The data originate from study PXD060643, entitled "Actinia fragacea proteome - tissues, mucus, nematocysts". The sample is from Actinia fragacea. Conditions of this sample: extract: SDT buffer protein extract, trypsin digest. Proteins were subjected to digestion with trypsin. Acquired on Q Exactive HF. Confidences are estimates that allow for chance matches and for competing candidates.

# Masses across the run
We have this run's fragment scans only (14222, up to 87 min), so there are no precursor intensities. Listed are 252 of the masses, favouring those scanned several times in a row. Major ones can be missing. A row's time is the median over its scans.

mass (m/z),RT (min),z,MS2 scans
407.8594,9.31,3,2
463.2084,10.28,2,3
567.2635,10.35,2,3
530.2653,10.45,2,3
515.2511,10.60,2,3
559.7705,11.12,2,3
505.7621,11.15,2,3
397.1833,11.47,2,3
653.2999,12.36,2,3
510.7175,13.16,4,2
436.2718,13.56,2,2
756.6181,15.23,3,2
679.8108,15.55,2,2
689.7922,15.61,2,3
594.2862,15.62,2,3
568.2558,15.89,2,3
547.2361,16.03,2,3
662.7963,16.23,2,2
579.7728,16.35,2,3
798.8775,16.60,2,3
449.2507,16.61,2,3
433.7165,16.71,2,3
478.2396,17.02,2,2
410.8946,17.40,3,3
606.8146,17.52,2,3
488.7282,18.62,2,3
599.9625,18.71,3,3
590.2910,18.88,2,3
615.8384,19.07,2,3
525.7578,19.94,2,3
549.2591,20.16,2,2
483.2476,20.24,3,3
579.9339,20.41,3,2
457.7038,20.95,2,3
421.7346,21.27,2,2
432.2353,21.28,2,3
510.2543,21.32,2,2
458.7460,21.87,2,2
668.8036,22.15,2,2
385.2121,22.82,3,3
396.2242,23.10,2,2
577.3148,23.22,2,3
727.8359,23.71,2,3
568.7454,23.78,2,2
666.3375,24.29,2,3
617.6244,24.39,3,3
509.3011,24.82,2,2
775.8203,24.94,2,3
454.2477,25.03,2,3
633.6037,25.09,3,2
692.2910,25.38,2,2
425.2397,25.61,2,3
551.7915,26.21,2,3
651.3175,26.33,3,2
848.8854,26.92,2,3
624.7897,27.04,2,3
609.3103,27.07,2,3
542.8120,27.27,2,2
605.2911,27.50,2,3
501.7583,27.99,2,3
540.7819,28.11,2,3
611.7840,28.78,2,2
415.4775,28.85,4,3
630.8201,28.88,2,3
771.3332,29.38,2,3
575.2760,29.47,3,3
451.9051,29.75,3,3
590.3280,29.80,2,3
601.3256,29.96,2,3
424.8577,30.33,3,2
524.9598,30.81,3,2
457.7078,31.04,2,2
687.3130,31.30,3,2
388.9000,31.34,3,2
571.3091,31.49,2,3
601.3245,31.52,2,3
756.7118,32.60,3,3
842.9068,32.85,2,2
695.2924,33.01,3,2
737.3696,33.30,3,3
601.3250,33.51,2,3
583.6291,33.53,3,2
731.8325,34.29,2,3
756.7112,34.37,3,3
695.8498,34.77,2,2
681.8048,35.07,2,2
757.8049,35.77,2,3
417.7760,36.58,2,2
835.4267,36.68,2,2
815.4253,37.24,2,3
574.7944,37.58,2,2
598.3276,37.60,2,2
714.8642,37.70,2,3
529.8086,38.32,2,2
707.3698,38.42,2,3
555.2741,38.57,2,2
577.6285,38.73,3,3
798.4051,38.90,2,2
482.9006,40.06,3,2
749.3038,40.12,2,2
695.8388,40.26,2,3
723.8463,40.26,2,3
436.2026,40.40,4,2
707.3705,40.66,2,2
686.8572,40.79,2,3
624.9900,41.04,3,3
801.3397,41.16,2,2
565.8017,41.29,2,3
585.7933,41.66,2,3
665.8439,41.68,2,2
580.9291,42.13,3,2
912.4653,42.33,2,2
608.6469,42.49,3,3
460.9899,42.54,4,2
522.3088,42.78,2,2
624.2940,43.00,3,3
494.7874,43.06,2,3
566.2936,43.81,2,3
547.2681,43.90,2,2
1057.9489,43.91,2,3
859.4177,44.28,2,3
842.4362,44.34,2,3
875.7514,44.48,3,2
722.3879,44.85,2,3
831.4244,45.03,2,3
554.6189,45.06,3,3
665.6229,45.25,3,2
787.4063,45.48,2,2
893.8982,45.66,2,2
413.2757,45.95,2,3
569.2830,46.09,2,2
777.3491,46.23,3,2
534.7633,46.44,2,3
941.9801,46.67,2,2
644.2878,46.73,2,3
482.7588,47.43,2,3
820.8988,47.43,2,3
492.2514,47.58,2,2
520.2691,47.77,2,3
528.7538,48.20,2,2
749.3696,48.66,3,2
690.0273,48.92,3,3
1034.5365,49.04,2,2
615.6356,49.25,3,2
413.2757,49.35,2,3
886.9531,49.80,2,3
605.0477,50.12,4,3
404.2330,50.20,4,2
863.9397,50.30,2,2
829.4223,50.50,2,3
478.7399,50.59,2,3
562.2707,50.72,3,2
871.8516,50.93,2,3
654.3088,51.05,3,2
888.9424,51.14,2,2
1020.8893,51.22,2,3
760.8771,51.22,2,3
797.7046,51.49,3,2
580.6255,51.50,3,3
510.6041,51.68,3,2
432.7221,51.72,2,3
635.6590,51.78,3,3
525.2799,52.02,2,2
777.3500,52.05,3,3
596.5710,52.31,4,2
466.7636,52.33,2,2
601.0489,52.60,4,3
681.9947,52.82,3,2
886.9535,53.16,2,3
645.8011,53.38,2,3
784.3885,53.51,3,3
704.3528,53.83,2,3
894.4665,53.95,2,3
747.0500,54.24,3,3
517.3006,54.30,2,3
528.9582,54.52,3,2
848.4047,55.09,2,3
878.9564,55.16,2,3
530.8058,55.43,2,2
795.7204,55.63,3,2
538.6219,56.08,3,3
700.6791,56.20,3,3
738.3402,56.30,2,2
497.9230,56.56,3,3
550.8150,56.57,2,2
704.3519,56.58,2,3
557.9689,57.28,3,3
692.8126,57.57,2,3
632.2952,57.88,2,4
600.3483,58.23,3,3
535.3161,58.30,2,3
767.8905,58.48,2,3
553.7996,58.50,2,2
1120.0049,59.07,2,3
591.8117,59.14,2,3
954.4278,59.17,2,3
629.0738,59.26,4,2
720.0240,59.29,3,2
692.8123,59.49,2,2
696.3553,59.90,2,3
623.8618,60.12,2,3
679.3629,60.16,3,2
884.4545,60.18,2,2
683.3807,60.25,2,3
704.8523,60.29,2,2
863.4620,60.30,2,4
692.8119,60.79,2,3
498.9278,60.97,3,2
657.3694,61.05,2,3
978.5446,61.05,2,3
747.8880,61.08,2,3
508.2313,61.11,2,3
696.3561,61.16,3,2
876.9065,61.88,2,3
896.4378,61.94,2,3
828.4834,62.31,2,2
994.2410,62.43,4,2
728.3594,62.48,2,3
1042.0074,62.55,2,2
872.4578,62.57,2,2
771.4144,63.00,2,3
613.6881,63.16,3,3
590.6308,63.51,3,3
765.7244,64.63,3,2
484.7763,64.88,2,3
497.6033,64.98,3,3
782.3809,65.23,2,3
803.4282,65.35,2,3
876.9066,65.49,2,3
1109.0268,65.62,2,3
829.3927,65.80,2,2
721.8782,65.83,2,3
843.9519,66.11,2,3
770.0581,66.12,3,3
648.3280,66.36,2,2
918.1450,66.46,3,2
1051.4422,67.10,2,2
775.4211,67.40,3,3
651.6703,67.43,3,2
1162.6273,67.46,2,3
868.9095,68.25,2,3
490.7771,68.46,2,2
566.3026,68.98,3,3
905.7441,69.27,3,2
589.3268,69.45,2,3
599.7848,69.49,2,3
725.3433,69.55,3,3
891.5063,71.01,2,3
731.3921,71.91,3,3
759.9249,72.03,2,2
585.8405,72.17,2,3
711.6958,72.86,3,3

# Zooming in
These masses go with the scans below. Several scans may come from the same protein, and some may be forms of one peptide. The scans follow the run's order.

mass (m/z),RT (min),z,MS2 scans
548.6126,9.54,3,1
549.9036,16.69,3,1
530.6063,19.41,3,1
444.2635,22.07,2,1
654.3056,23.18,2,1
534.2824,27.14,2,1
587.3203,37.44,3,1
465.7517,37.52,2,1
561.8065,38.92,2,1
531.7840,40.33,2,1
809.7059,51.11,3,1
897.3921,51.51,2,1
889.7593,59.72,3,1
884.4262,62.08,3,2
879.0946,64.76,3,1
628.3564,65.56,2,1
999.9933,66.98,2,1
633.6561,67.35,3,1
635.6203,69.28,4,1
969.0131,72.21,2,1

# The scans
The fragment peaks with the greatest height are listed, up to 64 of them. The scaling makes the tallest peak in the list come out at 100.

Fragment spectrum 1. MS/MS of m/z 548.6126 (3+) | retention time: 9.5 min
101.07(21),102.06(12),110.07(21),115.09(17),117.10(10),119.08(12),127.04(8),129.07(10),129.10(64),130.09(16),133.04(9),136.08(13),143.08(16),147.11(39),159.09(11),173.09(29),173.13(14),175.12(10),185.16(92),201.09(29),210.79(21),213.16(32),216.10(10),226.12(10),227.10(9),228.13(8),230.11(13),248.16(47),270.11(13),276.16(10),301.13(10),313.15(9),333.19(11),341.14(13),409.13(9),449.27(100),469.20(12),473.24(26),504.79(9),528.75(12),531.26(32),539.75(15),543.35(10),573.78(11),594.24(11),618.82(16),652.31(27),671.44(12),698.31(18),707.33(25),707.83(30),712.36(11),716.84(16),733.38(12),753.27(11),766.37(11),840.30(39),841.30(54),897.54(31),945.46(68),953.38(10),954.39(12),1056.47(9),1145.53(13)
Explained peaks: y(1) (147.11); y(2) (248.16); y(6) (733.38); y(8) (945.46); y(8) 2+ (473.24); y(10) (1145.53); y(12) 2+ (652.31); b(2) (213.16); y(1)-H2O (129.10); y(1)-NH3 (130.09); y(3)-H2O 2+ (173.09); y(9)-H2O 2+ (528.75); y(13)-H2O 2+ (707.33); y(13)-NH3 2+ (707.83); a(2) (185.16); int. SAA (230.11); int. PDKNQD (698.31); immonium Q (101.07); immonium E (102.06)
Potential peptides:
#1 IVQSAAEPDKNQDTK: 99%

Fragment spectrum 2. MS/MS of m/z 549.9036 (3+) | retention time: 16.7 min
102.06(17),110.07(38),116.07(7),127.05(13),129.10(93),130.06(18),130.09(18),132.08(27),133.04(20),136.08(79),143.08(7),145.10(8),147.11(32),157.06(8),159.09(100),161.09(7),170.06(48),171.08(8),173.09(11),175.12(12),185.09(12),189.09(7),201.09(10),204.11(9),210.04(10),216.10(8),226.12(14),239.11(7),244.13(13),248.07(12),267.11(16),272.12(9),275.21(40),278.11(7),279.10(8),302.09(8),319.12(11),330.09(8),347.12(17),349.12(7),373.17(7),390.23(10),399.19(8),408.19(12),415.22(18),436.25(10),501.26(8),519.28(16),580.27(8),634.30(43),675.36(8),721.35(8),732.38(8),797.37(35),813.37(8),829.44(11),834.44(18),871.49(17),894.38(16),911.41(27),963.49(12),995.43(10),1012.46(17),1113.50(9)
Explained peaks: y(1) (147.11); y(2) (275.21); y(3) (390.23); y(4) (519.28); y(5) (634.30); y(6) (797.37); y(6) 2+ (399.19); y(7) (911.41); y(8) (1012.46); y(9) (1113.50); b(2) (347.12); y(1)-H2O (129.10); y(1)-NH3 (130.09); y(4)-H2O (501.26); y(7)-NH3 (894.38); y(8)-NH3 (995.43); a(2) (319.12); int. ST-CO (161.09); int. ST-H2O (171.08); int. ST (189.09); int. TN (216.10); int. DK (244.13); int. C(+57.02)S (248.07); int. NY (278.11); int. YD (279.10); int. C(+57.02)ST (349.12); int. EDK (373.17); immonium E (102.06); immonium C(cam) (133.04); immonium Y (136.08); immonium W (159.09)
Potential peptides:
#1 WC(+57.02)STTTNYDEDKK: 99%

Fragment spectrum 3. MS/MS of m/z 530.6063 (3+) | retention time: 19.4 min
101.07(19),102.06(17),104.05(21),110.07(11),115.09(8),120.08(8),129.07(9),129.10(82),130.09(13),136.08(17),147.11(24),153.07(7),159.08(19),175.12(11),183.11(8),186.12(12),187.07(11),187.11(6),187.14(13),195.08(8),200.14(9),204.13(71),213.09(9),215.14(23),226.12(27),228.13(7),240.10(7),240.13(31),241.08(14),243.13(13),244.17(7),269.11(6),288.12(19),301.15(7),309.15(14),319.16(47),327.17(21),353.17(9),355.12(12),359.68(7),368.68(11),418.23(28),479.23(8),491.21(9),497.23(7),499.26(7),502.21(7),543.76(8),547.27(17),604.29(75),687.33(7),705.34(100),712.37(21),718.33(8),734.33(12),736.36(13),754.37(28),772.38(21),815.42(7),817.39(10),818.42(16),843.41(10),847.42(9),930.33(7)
Explained peaks: y(1) (147.11); y(2) (204.13); y(3) (319.16); y(4) (418.23); y(5) (547.27); y(6) (604.29); y(7) (705.34); y(7) 2+ (353.17); y(8) (818.42); b(7) (772.38); y(1)-H2O (129.10); y(1)-NH3 (130.09); y(2)-H2O (186.12); y(2)-NH3 (187.11); y(3)-H2O (301.15); y(7)-H2O (687.33); b(2)-H2O (240.13); b(6)-H2O 2+ (327.17); b(7)-H2O (754.37); a(1) (102.06); int. TG (159.08); int. GE (187.07); int. TI-CO (187.14); int. TI (215.14); int. PQ (226.12); int. TGE (288.12); immonium Q (101.07)
Potential peptides:
#1 EKPQTSTITGEVN(+0.98)GK: 99%

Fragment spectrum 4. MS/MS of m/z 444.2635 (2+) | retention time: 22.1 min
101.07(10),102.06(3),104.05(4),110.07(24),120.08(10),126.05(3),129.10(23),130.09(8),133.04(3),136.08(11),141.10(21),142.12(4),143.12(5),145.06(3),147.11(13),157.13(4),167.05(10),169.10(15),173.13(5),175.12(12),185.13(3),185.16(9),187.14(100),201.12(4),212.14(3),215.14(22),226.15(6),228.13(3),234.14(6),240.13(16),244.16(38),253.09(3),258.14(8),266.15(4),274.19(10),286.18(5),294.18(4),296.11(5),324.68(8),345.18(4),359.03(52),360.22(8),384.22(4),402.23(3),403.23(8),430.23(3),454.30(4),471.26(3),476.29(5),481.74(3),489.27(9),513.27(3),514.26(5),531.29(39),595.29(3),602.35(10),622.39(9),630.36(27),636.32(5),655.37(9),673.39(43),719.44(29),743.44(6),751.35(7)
Explained peaks: y(1) (147.11); y(2) (244.16); y(4) (402.23); y(5) (489.27); y(6) (602.35); y(7) (673.39); b(2) (215.14); b(3) (286.18); y(1)-H2O (129.10); y(1)-NH3 (130.09); y(2)-H2O (226.15); y(4)-H2O (384.22); y(5)-H2O (471.26); y(7)-H2O (655.37); a(2) (187.14); int. LSG-H2O (240.13); int. LSG (258.14)
Potential peptides:
#1 TIALSGTPK: 99%

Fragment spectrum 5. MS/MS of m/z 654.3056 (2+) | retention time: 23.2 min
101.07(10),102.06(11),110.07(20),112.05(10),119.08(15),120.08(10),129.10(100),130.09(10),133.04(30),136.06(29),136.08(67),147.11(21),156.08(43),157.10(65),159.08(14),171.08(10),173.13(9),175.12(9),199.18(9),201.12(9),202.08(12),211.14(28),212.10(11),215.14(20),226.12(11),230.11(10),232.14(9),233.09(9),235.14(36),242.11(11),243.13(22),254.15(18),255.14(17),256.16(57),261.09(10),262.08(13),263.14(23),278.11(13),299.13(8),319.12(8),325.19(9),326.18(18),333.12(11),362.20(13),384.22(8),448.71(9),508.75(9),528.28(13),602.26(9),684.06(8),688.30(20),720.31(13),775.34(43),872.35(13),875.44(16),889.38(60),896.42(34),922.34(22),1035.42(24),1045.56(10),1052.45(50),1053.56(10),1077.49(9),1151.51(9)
Explained peaks: y(1) (156.08); y(2) (255.14); y(3) (326.18); y(5) (528.28); y(6) (688.30); y(7) (775.34); y(8) (889.38); y(9) (1052.45); y(10) (1151.51); b(2) (157.10); b(3) (256.16); y(8)-NH3 (872.35); y(9)-NH3 (1035.42); a(2) (129.10); int. NS (202.08); int. VY-CO (235.14); int. C(+57.02)T (262.08); int. VY (263.14); int. YN (278.11); immonium H (110.07); immonium C(cam) (133.04); immonium Y (136.08)
Potential peptides:
#1 GVVYNSC(+57.02)TTAVH: 99%

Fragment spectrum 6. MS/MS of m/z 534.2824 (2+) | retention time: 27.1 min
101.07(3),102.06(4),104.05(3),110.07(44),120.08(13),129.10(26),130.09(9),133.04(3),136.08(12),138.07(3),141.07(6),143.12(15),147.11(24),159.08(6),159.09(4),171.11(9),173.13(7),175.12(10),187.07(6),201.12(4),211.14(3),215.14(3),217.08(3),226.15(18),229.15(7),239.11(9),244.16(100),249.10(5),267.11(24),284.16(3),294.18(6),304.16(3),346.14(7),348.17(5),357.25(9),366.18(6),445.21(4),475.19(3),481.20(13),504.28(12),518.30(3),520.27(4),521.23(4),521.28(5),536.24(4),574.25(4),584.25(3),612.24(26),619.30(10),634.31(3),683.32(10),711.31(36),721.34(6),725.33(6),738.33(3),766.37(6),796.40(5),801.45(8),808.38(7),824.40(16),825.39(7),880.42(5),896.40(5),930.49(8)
Explained peaks: y(1) (147.11); y(2) (244.16); y(3) (357.25); y(5) 2+ (294.18); y(7) (801.45); y(8) (930.49); b(2) (267.11); b(3) (366.18); b(4) (481.20); b(5) (612.24); b(6) (711.31); b(7) (824.40); y(1)-H2O (129.10); y(1)-NH3 (130.09); y(2)-H2O (226.15); b(2)-H2O (249.10); b(3)-H2O (348.17); a(2) (239.11); a(5) (584.25); a(6) (683.32); a(7) (796.40); int. LP (211.14); int. VDM (346.14); int. VDMV (445.21); int. EVDM (475.19); immonium E (102.06); immonium M (104.05); immonium H (110.07)
Potential peptides:
#1 HEVDMVLPK: 99%

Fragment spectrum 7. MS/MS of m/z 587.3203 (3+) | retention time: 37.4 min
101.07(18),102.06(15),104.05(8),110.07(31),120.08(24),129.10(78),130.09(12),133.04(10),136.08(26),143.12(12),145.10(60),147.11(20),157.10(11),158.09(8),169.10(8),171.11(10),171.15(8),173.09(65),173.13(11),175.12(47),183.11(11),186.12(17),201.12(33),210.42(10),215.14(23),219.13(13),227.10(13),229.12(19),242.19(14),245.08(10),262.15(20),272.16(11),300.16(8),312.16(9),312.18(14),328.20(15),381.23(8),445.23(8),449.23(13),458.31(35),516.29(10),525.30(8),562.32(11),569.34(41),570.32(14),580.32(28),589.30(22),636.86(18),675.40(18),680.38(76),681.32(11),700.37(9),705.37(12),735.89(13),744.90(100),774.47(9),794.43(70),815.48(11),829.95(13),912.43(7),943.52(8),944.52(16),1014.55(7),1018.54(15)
Explained peaks: y(1) (175.12); y(6) (705.37); y(9) 2+ (516.29); y(10) 2+ (580.32); y(11) 2+ (636.86); y(12) 2+ (680.38); y(13) 2+ (744.90); y(14) 2+ (794.43); y(15) 2+ (829.95); b(2) (173.09); b(3) (272.16); y(1)-NH3 (158.09); y(9)-NH3 (1014.55); y(13)-H2O 2+ (735.89); a(2) (145.10); int. AV-CO (143.12); int. AV (171.11); int. SI-CO (173.13); int. SI-H2O (183.11); int. SI (201.12); int. VE (229.12); int. AVE (300.16); immonium Q (101.07); immonium E (102.06); immonium F (120.08)
Potential peptides:
#1 TAVESIQAVRPQASFR: 99%
Likely also present: GVDEVLLSSQK (2+, m/z 587.82): y(1) (147.11); b(2) (157.10); y(4) (449.23); y(5) (562.32); y(6) (675.40); y(7) (774.47); y(9) (1018.54)

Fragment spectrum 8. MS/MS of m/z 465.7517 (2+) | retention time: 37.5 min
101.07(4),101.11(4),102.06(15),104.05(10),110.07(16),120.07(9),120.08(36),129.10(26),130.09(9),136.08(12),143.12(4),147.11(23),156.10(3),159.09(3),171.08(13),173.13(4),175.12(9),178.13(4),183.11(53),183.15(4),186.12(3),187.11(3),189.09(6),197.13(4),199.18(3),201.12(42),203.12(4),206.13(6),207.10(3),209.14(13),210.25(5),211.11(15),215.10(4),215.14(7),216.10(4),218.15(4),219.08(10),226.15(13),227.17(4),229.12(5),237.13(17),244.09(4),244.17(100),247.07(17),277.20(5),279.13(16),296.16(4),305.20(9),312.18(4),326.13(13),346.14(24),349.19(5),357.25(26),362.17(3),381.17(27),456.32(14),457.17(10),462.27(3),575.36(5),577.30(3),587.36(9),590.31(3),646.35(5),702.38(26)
Against scan 6, this peptide measures about 137.06 Da lighter. Recurring here: that scan's y(1), y(2) and y(3). Shifted by that mass: scan 6's b(3) to 229.12 (b(2) here).
Explained peaks: y(1) (147.11); y(2) (244.17); y(3) (357.25); y(4) (456.32); y(5) (587.36); y(6) (702.38); b(2) (229.12); y(1)-H2O (129.10); y(1)-NH3 (130.09); y(2)-H2O (226.15); b(2)-H2O (211.11); b(3)-H2O (326.13); b(4)-H2O (457.17); a(1) (102.06); a(2) (201.12); int. VD-CO (187.11); int. VD (215.10); int. DM-CO (219.08); int. DM (247.07); int. VDM (346.14); immonium K (101.11); immonium M (104.05)
Potential peptides:
#1 EVDMVLPK: 99%

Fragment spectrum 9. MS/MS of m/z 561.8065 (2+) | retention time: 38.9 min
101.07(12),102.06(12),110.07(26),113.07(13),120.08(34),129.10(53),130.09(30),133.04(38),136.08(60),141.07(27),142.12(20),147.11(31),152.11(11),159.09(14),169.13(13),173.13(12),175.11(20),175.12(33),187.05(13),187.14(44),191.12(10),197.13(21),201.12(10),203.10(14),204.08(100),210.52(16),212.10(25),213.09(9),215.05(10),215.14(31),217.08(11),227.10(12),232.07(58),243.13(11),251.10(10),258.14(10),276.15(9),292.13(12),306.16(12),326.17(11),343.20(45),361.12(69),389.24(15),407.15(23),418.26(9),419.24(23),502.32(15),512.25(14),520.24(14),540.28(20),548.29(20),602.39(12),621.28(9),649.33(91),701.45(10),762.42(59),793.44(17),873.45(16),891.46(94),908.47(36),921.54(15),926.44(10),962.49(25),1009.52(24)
Explained peaks: y(1) (147.11); y(2) (276.15); y(3) (389.24); y(4) (502.32); y(6) (793.44); y(7) (908.47); y(8) (1009.52); b(2) (215.14); b(5) (621.28); y(1)-H2O (129.10); y(1)-NH3 (130.09); y(2)-H2O (258.14); b(2)-H2O (197.13); a(2) (187.14); int. DYQ (407.15); int. DYQL (520.24); immonium Q (101.07); immonium E (102.06); immonium Y (136.08)
Potential peptides:
#1 LTDYQLLEK: 99%

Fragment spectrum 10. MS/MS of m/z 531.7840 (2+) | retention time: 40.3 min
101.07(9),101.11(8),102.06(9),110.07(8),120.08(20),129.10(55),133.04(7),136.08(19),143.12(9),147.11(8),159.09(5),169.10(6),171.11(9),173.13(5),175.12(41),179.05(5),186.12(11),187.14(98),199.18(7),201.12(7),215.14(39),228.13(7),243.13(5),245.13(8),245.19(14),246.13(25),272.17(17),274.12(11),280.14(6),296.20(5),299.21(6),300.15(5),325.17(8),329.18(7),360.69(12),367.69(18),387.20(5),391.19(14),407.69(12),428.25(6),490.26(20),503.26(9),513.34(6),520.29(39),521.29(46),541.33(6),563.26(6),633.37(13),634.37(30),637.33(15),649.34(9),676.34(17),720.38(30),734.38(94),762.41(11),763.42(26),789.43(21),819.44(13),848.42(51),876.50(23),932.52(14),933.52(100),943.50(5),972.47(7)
Explained peaks: y(1) (175.12); y(3) (391.19); y(4) (490.26); y(5) (637.33); y(6) (734.38); y(6) 2+ (367.69); y(7) (848.42); b(2) (215.14); b(3) (329.18); y(8)-H2O (943.50); a(2) (187.14); immonium F (120.08)
Potential peptides:
#1 TLNPFVTDR: 99%

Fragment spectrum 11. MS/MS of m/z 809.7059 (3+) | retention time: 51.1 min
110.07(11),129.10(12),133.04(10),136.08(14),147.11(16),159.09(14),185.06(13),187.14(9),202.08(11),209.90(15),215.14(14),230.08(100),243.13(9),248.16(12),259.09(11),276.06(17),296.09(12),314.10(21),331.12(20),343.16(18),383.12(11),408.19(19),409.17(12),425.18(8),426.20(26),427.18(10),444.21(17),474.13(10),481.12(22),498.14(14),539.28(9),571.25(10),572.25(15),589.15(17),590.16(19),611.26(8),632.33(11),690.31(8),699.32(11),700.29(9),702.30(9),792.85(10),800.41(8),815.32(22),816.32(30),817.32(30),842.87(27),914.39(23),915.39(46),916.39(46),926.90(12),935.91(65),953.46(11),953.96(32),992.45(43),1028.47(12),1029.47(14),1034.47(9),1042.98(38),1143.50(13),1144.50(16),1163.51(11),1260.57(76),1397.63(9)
Explained peaks: y(6) (632.33); y(11) (1163.51); y(12) (1260.57); y(13) (1397.63); y(13) 2+ (699.32); y(16) 2+ (842.87); y(17) 2+ (935.91); y(18) 2+ (992.45); y(19) 2+ (1042.98); b(2) (230.08); b(3) (343.16); b(4) (444.21); y(13)-H2O 2+ (690.31); y(17)-H2O 2+ (926.90); y(19)-NH3 2+ (1034.47); b(4)-H2O (426.20); b(4)-NH3 (427.18); b(5)-H2O (539.28); a(2) (202.08); int. LT-CO (187.14); int. LT (215.14); int. EE (259.09); int. TADH (425.18); immonium H (110.07); immonium W (159.09)
Potential peptides:
#1 DNLTLWTADHPSEEADRGETAV: 90%

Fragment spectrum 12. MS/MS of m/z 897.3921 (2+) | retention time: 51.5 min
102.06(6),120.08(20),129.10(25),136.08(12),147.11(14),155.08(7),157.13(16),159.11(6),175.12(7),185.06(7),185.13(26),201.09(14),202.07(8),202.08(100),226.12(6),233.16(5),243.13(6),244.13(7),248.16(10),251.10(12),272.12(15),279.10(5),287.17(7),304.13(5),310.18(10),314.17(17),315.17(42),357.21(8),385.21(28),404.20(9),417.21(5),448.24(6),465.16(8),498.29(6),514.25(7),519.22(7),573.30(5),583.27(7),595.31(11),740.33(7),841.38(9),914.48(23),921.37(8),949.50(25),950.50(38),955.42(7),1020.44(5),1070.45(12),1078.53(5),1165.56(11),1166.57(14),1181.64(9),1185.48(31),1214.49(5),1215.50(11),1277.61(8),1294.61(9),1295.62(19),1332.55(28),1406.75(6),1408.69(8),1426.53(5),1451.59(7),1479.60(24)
Explained peaks: y(1) (147.11); y(2) (310.18); y(6) (740.33); y(7) (841.38); y(8) (955.42); y(9) (1070.45); y(10) (1185.48); y(11) (1332.55); b(2) (202.08); b(3) (315.17); y(1)-H2O (129.10); b(2)-NH3 (185.06); a(3) (287.17); immonium F (120.08); immonium Y (136.08)
Potential peptides:
#1 SNIFFDDNTC(+57.02)GNVYK: 99%

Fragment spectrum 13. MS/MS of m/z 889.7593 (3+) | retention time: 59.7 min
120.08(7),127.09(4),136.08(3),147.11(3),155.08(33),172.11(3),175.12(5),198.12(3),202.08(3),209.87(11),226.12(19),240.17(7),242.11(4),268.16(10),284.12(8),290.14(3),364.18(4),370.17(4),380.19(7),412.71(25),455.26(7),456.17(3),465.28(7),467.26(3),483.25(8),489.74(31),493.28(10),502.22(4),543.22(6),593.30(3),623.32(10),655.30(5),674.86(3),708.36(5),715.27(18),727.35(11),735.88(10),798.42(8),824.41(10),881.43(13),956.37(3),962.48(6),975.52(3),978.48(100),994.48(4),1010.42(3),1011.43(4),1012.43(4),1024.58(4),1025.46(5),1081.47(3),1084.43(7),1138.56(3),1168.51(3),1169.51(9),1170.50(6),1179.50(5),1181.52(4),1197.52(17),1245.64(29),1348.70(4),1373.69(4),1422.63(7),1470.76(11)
Explained peaks: y(1) (175.12); y(7) (727.35); y(7) 2+ (364.18); y(8) (824.41); y(8) 2+ (412.71); y(9) (881.43); y(10) (978.48); y(10) 2+ (489.74); y(13) (1245.64); y(13) 2+ (623.32); y(15) (1373.69); y(16) (1470.76); y(16) 2+ (735.88); b(5) (456.17); b(11) (956.37); b(13) (1084.43); b(14) (1197.52); b(17) (1422.63); b(14)-H2O (1179.50); a(3) (242.11); int. PG-CO (127.09); int. PG (155.08); int. GAP (226.12); int. GLP (268.16); int. PGE (284.12); int. PGAPG (380.19); int. PGAAGL (467.26); int. PGAPGL (493.28)
Potential peptides:
#1 GDPGEM(+15.99)GAPGAAGLPGAPGLPGPPGPM(+15.99)GPR: 50%
#2 GDPGEMGAP(+15.99)GAAGLPGAPGLPGPPGPM(+15.99)GPR: 35%

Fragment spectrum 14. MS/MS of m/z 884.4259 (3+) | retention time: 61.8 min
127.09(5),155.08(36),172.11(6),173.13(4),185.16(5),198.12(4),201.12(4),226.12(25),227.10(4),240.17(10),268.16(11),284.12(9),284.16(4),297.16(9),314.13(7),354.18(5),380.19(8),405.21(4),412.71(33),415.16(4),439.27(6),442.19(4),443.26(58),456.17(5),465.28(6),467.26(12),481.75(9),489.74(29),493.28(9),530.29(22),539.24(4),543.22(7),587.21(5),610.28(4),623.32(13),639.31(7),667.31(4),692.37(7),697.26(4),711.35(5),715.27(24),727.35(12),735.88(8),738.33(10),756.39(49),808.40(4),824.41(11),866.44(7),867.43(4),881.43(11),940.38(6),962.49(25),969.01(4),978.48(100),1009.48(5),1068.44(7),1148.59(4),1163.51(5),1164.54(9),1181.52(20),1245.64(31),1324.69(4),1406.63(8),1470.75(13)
Explained peaks: y(7) (727.35); y(8) (824.41); y(8) 2+ (412.71); y(9) (881.43); y(10) (978.48); y(10) 2+ (489.74); y(12) (1148.59); y(13) (1245.64); y(13) 2+ (623.32); y(16) (1470.75); y(16) 2+ (735.88); y(22) 2+ (969.01); b(5) (456.17); b(6) (587.21); b(8) (715.27); b(11) (940.38); b(13) (1068.44); b(14) (1181.52); b(17) (1406.63); b(8)-H2O (697.26); b(14)-H2O (1163.51); int. PG-CO (127.09); int. PG (155.08); int. GAP (226.12); int. GLP (268.16); int. PGE (284.12); int. APGA (297.16); int. PGAAG (354.18); int. PGAPG (380.19); int. PGEM (415.16); int. PGAAGL (467.26); int. PGAPGL (493.28); int. PGEMGA (543.22)
Potential peptides:
#1 GDPGEMGAPGAAGLPGAPGLPGPPGPM(+15.99)GPR: 90%

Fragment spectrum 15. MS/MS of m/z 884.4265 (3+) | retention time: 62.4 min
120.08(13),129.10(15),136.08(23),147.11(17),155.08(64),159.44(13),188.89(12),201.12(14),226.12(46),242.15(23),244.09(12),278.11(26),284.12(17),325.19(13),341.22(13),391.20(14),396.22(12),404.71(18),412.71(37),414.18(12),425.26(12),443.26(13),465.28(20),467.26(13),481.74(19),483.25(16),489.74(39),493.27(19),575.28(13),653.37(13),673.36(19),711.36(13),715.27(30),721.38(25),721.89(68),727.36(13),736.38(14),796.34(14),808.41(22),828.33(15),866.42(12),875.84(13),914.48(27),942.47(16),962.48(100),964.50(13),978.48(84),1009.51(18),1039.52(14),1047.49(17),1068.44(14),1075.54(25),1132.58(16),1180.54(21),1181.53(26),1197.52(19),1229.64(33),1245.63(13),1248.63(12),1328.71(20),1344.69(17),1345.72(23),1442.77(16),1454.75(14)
Explained peaks: y(7) (711.36); y(8) (808.41); y(8) 2+ (404.71); y(10) (962.48); y(10) 2+ (481.74); y(12) (1132.58); y(13) (1229.64); b(8) (715.27); b(13) (1068.44); b(14) (1181.53); y(16)-NH3 2+ (727.36); int. GAP (226.12); int. AGL (242.15); int. PGE (284.12); int. GLPG (325.19)
Potential peptides:
#1 GDPGEMGAPGAAGLP(+15.99)GAPGLPGPPGPMGPR: 10%
#2 GDPGEMGAPGAAGLPGAP(+15.99)GLPGPPGPMGPR: 10%
#3 GDPGEMGAP(+15.99)GAAGLPGAPGLPGPPGPMGPR: 10%

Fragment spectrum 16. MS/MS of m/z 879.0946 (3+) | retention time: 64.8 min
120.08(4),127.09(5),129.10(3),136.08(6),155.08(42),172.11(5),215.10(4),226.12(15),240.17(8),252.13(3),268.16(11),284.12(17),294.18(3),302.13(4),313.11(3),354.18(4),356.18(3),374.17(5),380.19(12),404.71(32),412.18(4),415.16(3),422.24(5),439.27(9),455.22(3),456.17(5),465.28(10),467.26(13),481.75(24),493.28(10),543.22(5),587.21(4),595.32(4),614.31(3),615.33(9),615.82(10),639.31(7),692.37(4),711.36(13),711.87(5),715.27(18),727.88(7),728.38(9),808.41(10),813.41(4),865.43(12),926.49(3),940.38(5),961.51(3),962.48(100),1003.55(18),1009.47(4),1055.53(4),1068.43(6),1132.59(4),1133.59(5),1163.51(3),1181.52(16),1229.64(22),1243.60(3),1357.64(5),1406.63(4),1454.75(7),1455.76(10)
Relative to scan 14, this peptide measures about 15.99 Da lighter. Shared peaks include that scan's b(5), b(6), b(8), b(11), b(14) and b(17). Shifted by that mass, divided by the ion's charge: scan 14's y(7) to 711.36, y(8) to 808.41, y(8) 2+ to 404.71, y(9) to 865.43, y(10) to 962.48.
Explained peaks: y(6) (614.31); y(7) (711.36); y(7) 2+ (356.18); y(8) (808.41); y(8) 2+ (404.71); y(9) (865.43); y(10) (962.48); y(10) 2+ (481.75); y(12) (1132.59); y(13) (1229.64); y(13) 2+ (615.33); y(16) (1454.75); y(16) 2+ (727.88); b(5) (456.17); b(6) (587.21); b(8) (715.27); b(11) (940.38); b(14) (1181.52); b(17) (1406.63); b(14)-H2O (1163.51); int. PG-CO (127.09); int. PG (155.08); int. GAP (226.12); int. PGP (252.13); int. GLP (268.16); int. PGE (284.12); int. PGAAG (354.18); int. PGAPG (380.19); int. PGEM (415.16); int. PGLPG (422.24); int. PGAAGL (467.26); int. PGAPGL (493.28); int. PGEMGA (543.22); y(13) 2+ isotope (615.82); y(16) 2+ isotope (728.38); y(12) isotope (1133.59); y(16) isotope (1455.76)
Potential peptides:
#1 GDPGEMGAPGAAGLPGAPGLPGPPGPMGPR: 90%

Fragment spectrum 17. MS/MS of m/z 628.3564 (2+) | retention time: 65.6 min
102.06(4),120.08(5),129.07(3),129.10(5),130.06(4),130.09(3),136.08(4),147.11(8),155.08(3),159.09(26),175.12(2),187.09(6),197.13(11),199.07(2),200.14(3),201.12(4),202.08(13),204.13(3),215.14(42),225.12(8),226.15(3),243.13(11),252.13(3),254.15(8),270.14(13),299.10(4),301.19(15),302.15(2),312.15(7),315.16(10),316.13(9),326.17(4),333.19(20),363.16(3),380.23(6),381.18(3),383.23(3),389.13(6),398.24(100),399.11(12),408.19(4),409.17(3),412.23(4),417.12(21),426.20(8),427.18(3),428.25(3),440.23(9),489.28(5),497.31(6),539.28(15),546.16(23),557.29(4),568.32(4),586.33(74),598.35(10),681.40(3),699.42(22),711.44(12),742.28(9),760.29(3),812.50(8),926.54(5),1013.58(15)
Explained peaks: y(1) (147.11); y(2) (333.19); y(4) (489.28); y(5) (586.33); y(6) (699.42); y(7) (812.50); y(8) (926.54); y(9) (1013.58); b(2) (243.13); b(5) (557.29); y(1)-H2O (129.10); y(1)-NH3 (130.09); y(7)-NH3 2+ (398.24); b(2)-H2O (225.12); b(3)-H2O (312.15); b(4)-H2O (426.20); b(4)-NH3 (427.18); b(5)-H2O (539.28); a(1) (102.06); a(2) (215.14); int. PG (155.08); int. LS (201.12); int. SN (202.08); int. PGV (254.15); int. LSN (315.16); int. LSNL (428.25); int. PGVW (440.23); immonium W (159.09)
Potential peptides:
#1 ELSNLLPGVWK: 99%

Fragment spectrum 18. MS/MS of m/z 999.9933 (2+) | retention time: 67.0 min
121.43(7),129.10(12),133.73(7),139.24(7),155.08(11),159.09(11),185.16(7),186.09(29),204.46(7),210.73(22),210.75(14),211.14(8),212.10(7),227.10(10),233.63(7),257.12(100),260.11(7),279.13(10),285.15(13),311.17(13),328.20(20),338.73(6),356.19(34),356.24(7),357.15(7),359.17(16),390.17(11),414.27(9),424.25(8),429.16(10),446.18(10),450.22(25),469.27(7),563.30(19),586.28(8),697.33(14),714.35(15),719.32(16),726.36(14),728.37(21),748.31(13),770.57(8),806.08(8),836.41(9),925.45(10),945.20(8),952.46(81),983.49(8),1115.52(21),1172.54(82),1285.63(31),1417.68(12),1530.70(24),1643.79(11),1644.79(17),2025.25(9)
Explained peaks: y(4) (450.22); y(5) (563.30); y(6) (726.36); y(8) (952.46); y(9) (1115.52); y(10) (1172.54); y(11) (1285.63); y(13) (1530.70); y(14) (1643.79); b(2) (186.09); b(3) (257.12); b(4) (356.19); b(5) (469.27); b(7) (714.35); y(1)-H2O (129.10); b(7)-NH3 (697.33); a(4) (328.20); int. PE (227.10); int. NAV (285.15); int. INM (359.17); int. YPE (390.17); int. PEYITD (719.32); y(14) isotope (1644.79)
Potential peptides:
#1 ANAVINMIGYPEYITDSK: 99%

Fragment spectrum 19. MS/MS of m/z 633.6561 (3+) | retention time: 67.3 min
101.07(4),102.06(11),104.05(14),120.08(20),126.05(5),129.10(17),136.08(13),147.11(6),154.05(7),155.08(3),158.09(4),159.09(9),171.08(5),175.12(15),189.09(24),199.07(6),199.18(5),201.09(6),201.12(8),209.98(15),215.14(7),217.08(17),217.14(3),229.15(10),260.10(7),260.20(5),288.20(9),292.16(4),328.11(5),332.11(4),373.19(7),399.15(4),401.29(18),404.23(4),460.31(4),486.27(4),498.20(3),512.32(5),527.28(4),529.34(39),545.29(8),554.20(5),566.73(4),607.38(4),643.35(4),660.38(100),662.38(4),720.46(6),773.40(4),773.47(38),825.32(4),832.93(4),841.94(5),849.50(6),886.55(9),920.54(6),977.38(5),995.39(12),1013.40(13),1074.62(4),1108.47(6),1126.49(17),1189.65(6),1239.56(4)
Explained peaks: y(1) (175.12); y(2) (288.20); y(3) (401.29); y(4) (529.34); y(5) (660.38); y(6) (773.47); y(7) (886.55); y(9) (1074.62); y(10) (1189.65); y(14) 2+ (841.94); b(2) (217.08); b(3) (332.11); b(7) (825.32); b(9) (1013.40); b(10) (1126.49); b(11) (1239.56); y(1)-NH3 (158.09); y(4)-NH3 (512.32); y(5)-NH3 (643.35); y(14)-H2O 2+ (832.93); b(2)-H2O (199.07); b(9)-H2O (995.39); b(9)-H2O 2+ (498.20); b(10)-H2O (1108.47); a(2) (189.09); int. TL (215.14); int. MQ (260.10); int. YK (292.16); int. IMQ (373.19); int. LIMQ (486.27); immonium Q (101.07); immonium E (102.06); immonium M (104.05); immonium Y (136.08)
Potential peptides:
#1 SEDSYKDSTLIMQLLR: 99%

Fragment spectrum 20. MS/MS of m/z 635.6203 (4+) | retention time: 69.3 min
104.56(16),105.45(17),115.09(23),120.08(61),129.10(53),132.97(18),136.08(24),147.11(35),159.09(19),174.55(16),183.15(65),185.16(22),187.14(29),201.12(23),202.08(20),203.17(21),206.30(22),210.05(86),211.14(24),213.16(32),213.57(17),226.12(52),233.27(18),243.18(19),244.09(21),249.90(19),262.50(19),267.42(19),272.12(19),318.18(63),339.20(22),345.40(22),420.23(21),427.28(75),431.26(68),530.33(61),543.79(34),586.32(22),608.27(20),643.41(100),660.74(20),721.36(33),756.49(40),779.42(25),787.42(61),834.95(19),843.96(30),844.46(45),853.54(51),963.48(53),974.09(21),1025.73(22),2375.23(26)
Explained peaks: y(1) (147.11); y(3) (318.18); y(4) (431.26); y(5) (530.33); y(6) (643.41); y(7) (756.49); y(8) (853.54); y(8) 2+ (427.28); b(2) (244.09); b(5) (608.27); b(6) (721.36); b(8) (963.48); b(14) 2+ (787.42); b(15) 2+ (843.96); y(1)-H2O (129.10); b(15)-H2O 2+ (834.95); int. IP-CO (183.15); int. LV-CO (185.16); int. LS (201.12); int. IP (211.14); int. LV (213.16); int. PQ (226.12); int. PQL (339.20)
Potential peptides:
#1 NELHNLLEKPQLSGIPILVLGNK: 99%

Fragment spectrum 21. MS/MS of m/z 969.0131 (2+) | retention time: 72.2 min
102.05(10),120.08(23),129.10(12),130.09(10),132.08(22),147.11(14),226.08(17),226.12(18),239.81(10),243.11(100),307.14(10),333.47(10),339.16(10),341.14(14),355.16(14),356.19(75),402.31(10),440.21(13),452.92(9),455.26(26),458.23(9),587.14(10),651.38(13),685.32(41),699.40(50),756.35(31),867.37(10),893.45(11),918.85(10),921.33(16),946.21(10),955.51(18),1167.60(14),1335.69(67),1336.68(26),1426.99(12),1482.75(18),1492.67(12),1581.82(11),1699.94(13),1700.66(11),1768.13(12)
Explained peaks: y(1) (147.11); y(5) (685.32); y(6) (756.35); y(10) (1167.60); y(12) (1335.69); y(13) (1482.75); y(14) (1581.82); b(2) (243.11); b(3) (356.19); b(4) (455.26); y(1)-H2O (129.10); y(1)-NH3 (130.09); b(2)-NH3 (226.08); b(3)-NH3 (339.16); int. PAG (226.12); immonium F (120.08)
Potential peptides:
#1 NQIVFPAGILQAPYYDK: 99%

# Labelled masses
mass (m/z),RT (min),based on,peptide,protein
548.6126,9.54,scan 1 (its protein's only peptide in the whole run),IVQSAAEPDKNQDTK,Phospholipase D3-like (A0A6P8H4Z5) (rests on one peptide)
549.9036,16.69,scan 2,WC(+57.02)STTTNYDEDKK,Epididymal sperm-binding protein 1-like (A0A6P8HCV8)
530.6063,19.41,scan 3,EKPQTSTITGEVN(+0.98)GK,Ribosome-binding protein 1-like (A0A6P8IH09)
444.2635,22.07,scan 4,TIALSGTPK,Unconventional myosin-XVIIIa-like (A0A6P8H9N8)
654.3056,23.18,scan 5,GVVYNSC(+57.02)TTAVH,Epididymal sperm-binding protein 1-like (A0A6P8HCV8)
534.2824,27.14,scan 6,HEVDMVLPK,Metalloendopeptidase (A0A6P8JEU5)
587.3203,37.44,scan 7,TAVESIQAVRPQASFR,Myb-like protein X (A0A6P8HNM3)
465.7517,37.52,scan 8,EVDMVLPK,Metalloendopeptidase (A0A6P8JEU5)
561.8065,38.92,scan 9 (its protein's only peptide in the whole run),LTDYQLLEK,Uncharacterized protein LOC116295757 isoform X1 (A0A6P8I410) (rests on one peptide)
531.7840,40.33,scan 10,TLNPFVTDR,Myb-like protein X (A0A6P8HNM3)
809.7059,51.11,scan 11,DNLTLWTADHPSEEADRGETAV,14-3-3-like protein (A0A6P8IWK4)
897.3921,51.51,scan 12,SNIFFDDNTC(+57.02)GNVYK,Cuticle collagen 1-like (A0A6P8IDG1)
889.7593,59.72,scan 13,GDPGEM(+15.99)GAPGAAGLPGAPGLPGPPGPM(+15.99)GPR (site uncertain),Cuticle collagen 1-like (A0A6P8IDG1)
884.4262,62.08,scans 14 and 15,GDPGEMGAPGAAGLPGAPGLPGPPGPM(+15.99)GPR,Cuticle collagen 1-like (A0A6P8IDG1)
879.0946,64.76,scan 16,GDPGEMGAPGAAGLPGAPGLPGPPGPMGPR,Cuticle collagen 1-like (A0A6P8IDG1)
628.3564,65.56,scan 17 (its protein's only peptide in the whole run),ELSNLLPGVWK,Uncharacterized protein LOC116292464 (A0A6P8HL40) (rests on one peptide)
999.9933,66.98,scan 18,ANAVINMIGYPEYITDSK,Endothelin-converting enzyme homolog (A0A6P8HYE3)
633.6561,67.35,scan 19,SEDSYKDSTLIMQLLR,14-3-3-like protein (A0A6P8IWK4)
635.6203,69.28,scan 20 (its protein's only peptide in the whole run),NELHNLLEKPQLSGIPILVLGNK,ADP-ribosylation factor-like protein 8B-A (A0A6P8IHM7) (rests on one peptide)
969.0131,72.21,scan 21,NQIVFPAGILQAPYYDK,Endothelin-converting enzyme homolog (A0A6P8HYE3)

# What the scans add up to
- Scans 2 and 5: 2 peptides of Epididymal sperm-binding protein 1-like (LOC116287957, A0A6P8HCV8, Actinia tenebrosa). These scans cover residues 95-106 and 219-231 of its 294 residues.
- Scans 6 and 8: 2 peptides of Metalloendopeptidase (LOC116308604, A0A6P8JEU5, Actinia tenebrosa). These scans cover residues 54-62 of its 610 residues.
- Scans 7 and 10: 2 peptides of Myb-like protein X (LOC116293919, A0A6P8HNM3, Actinia tenebrosa). These scans cover residues 63-71 and 83-98 of its 577 residues.
- Scans 11 and 19: 2 peptides of 14-3-3-like protein (LOC116304787, A0A6P8IWK4, Actinia tenebrosa). These scans cover residues 213-250 of its 260 residues.
- Scans 12, 13, 14 and 16: 2 peptides of Cuticle collagen 1-like (LOC116299669, A0A6P8IDG1, Actinia tenebrosa). These scans cover residues 125-154 and 236-250 of its 292 residues. Scan 15 may belong here too.
- Scans 18 and 21: 2 peptides of Endothelin-converting enzyme homolog (LOC116296523, A0A6P8HYE3, Actinia tenebrosa). These scans cover residues 266-283 and 343-359 of its 540 residues.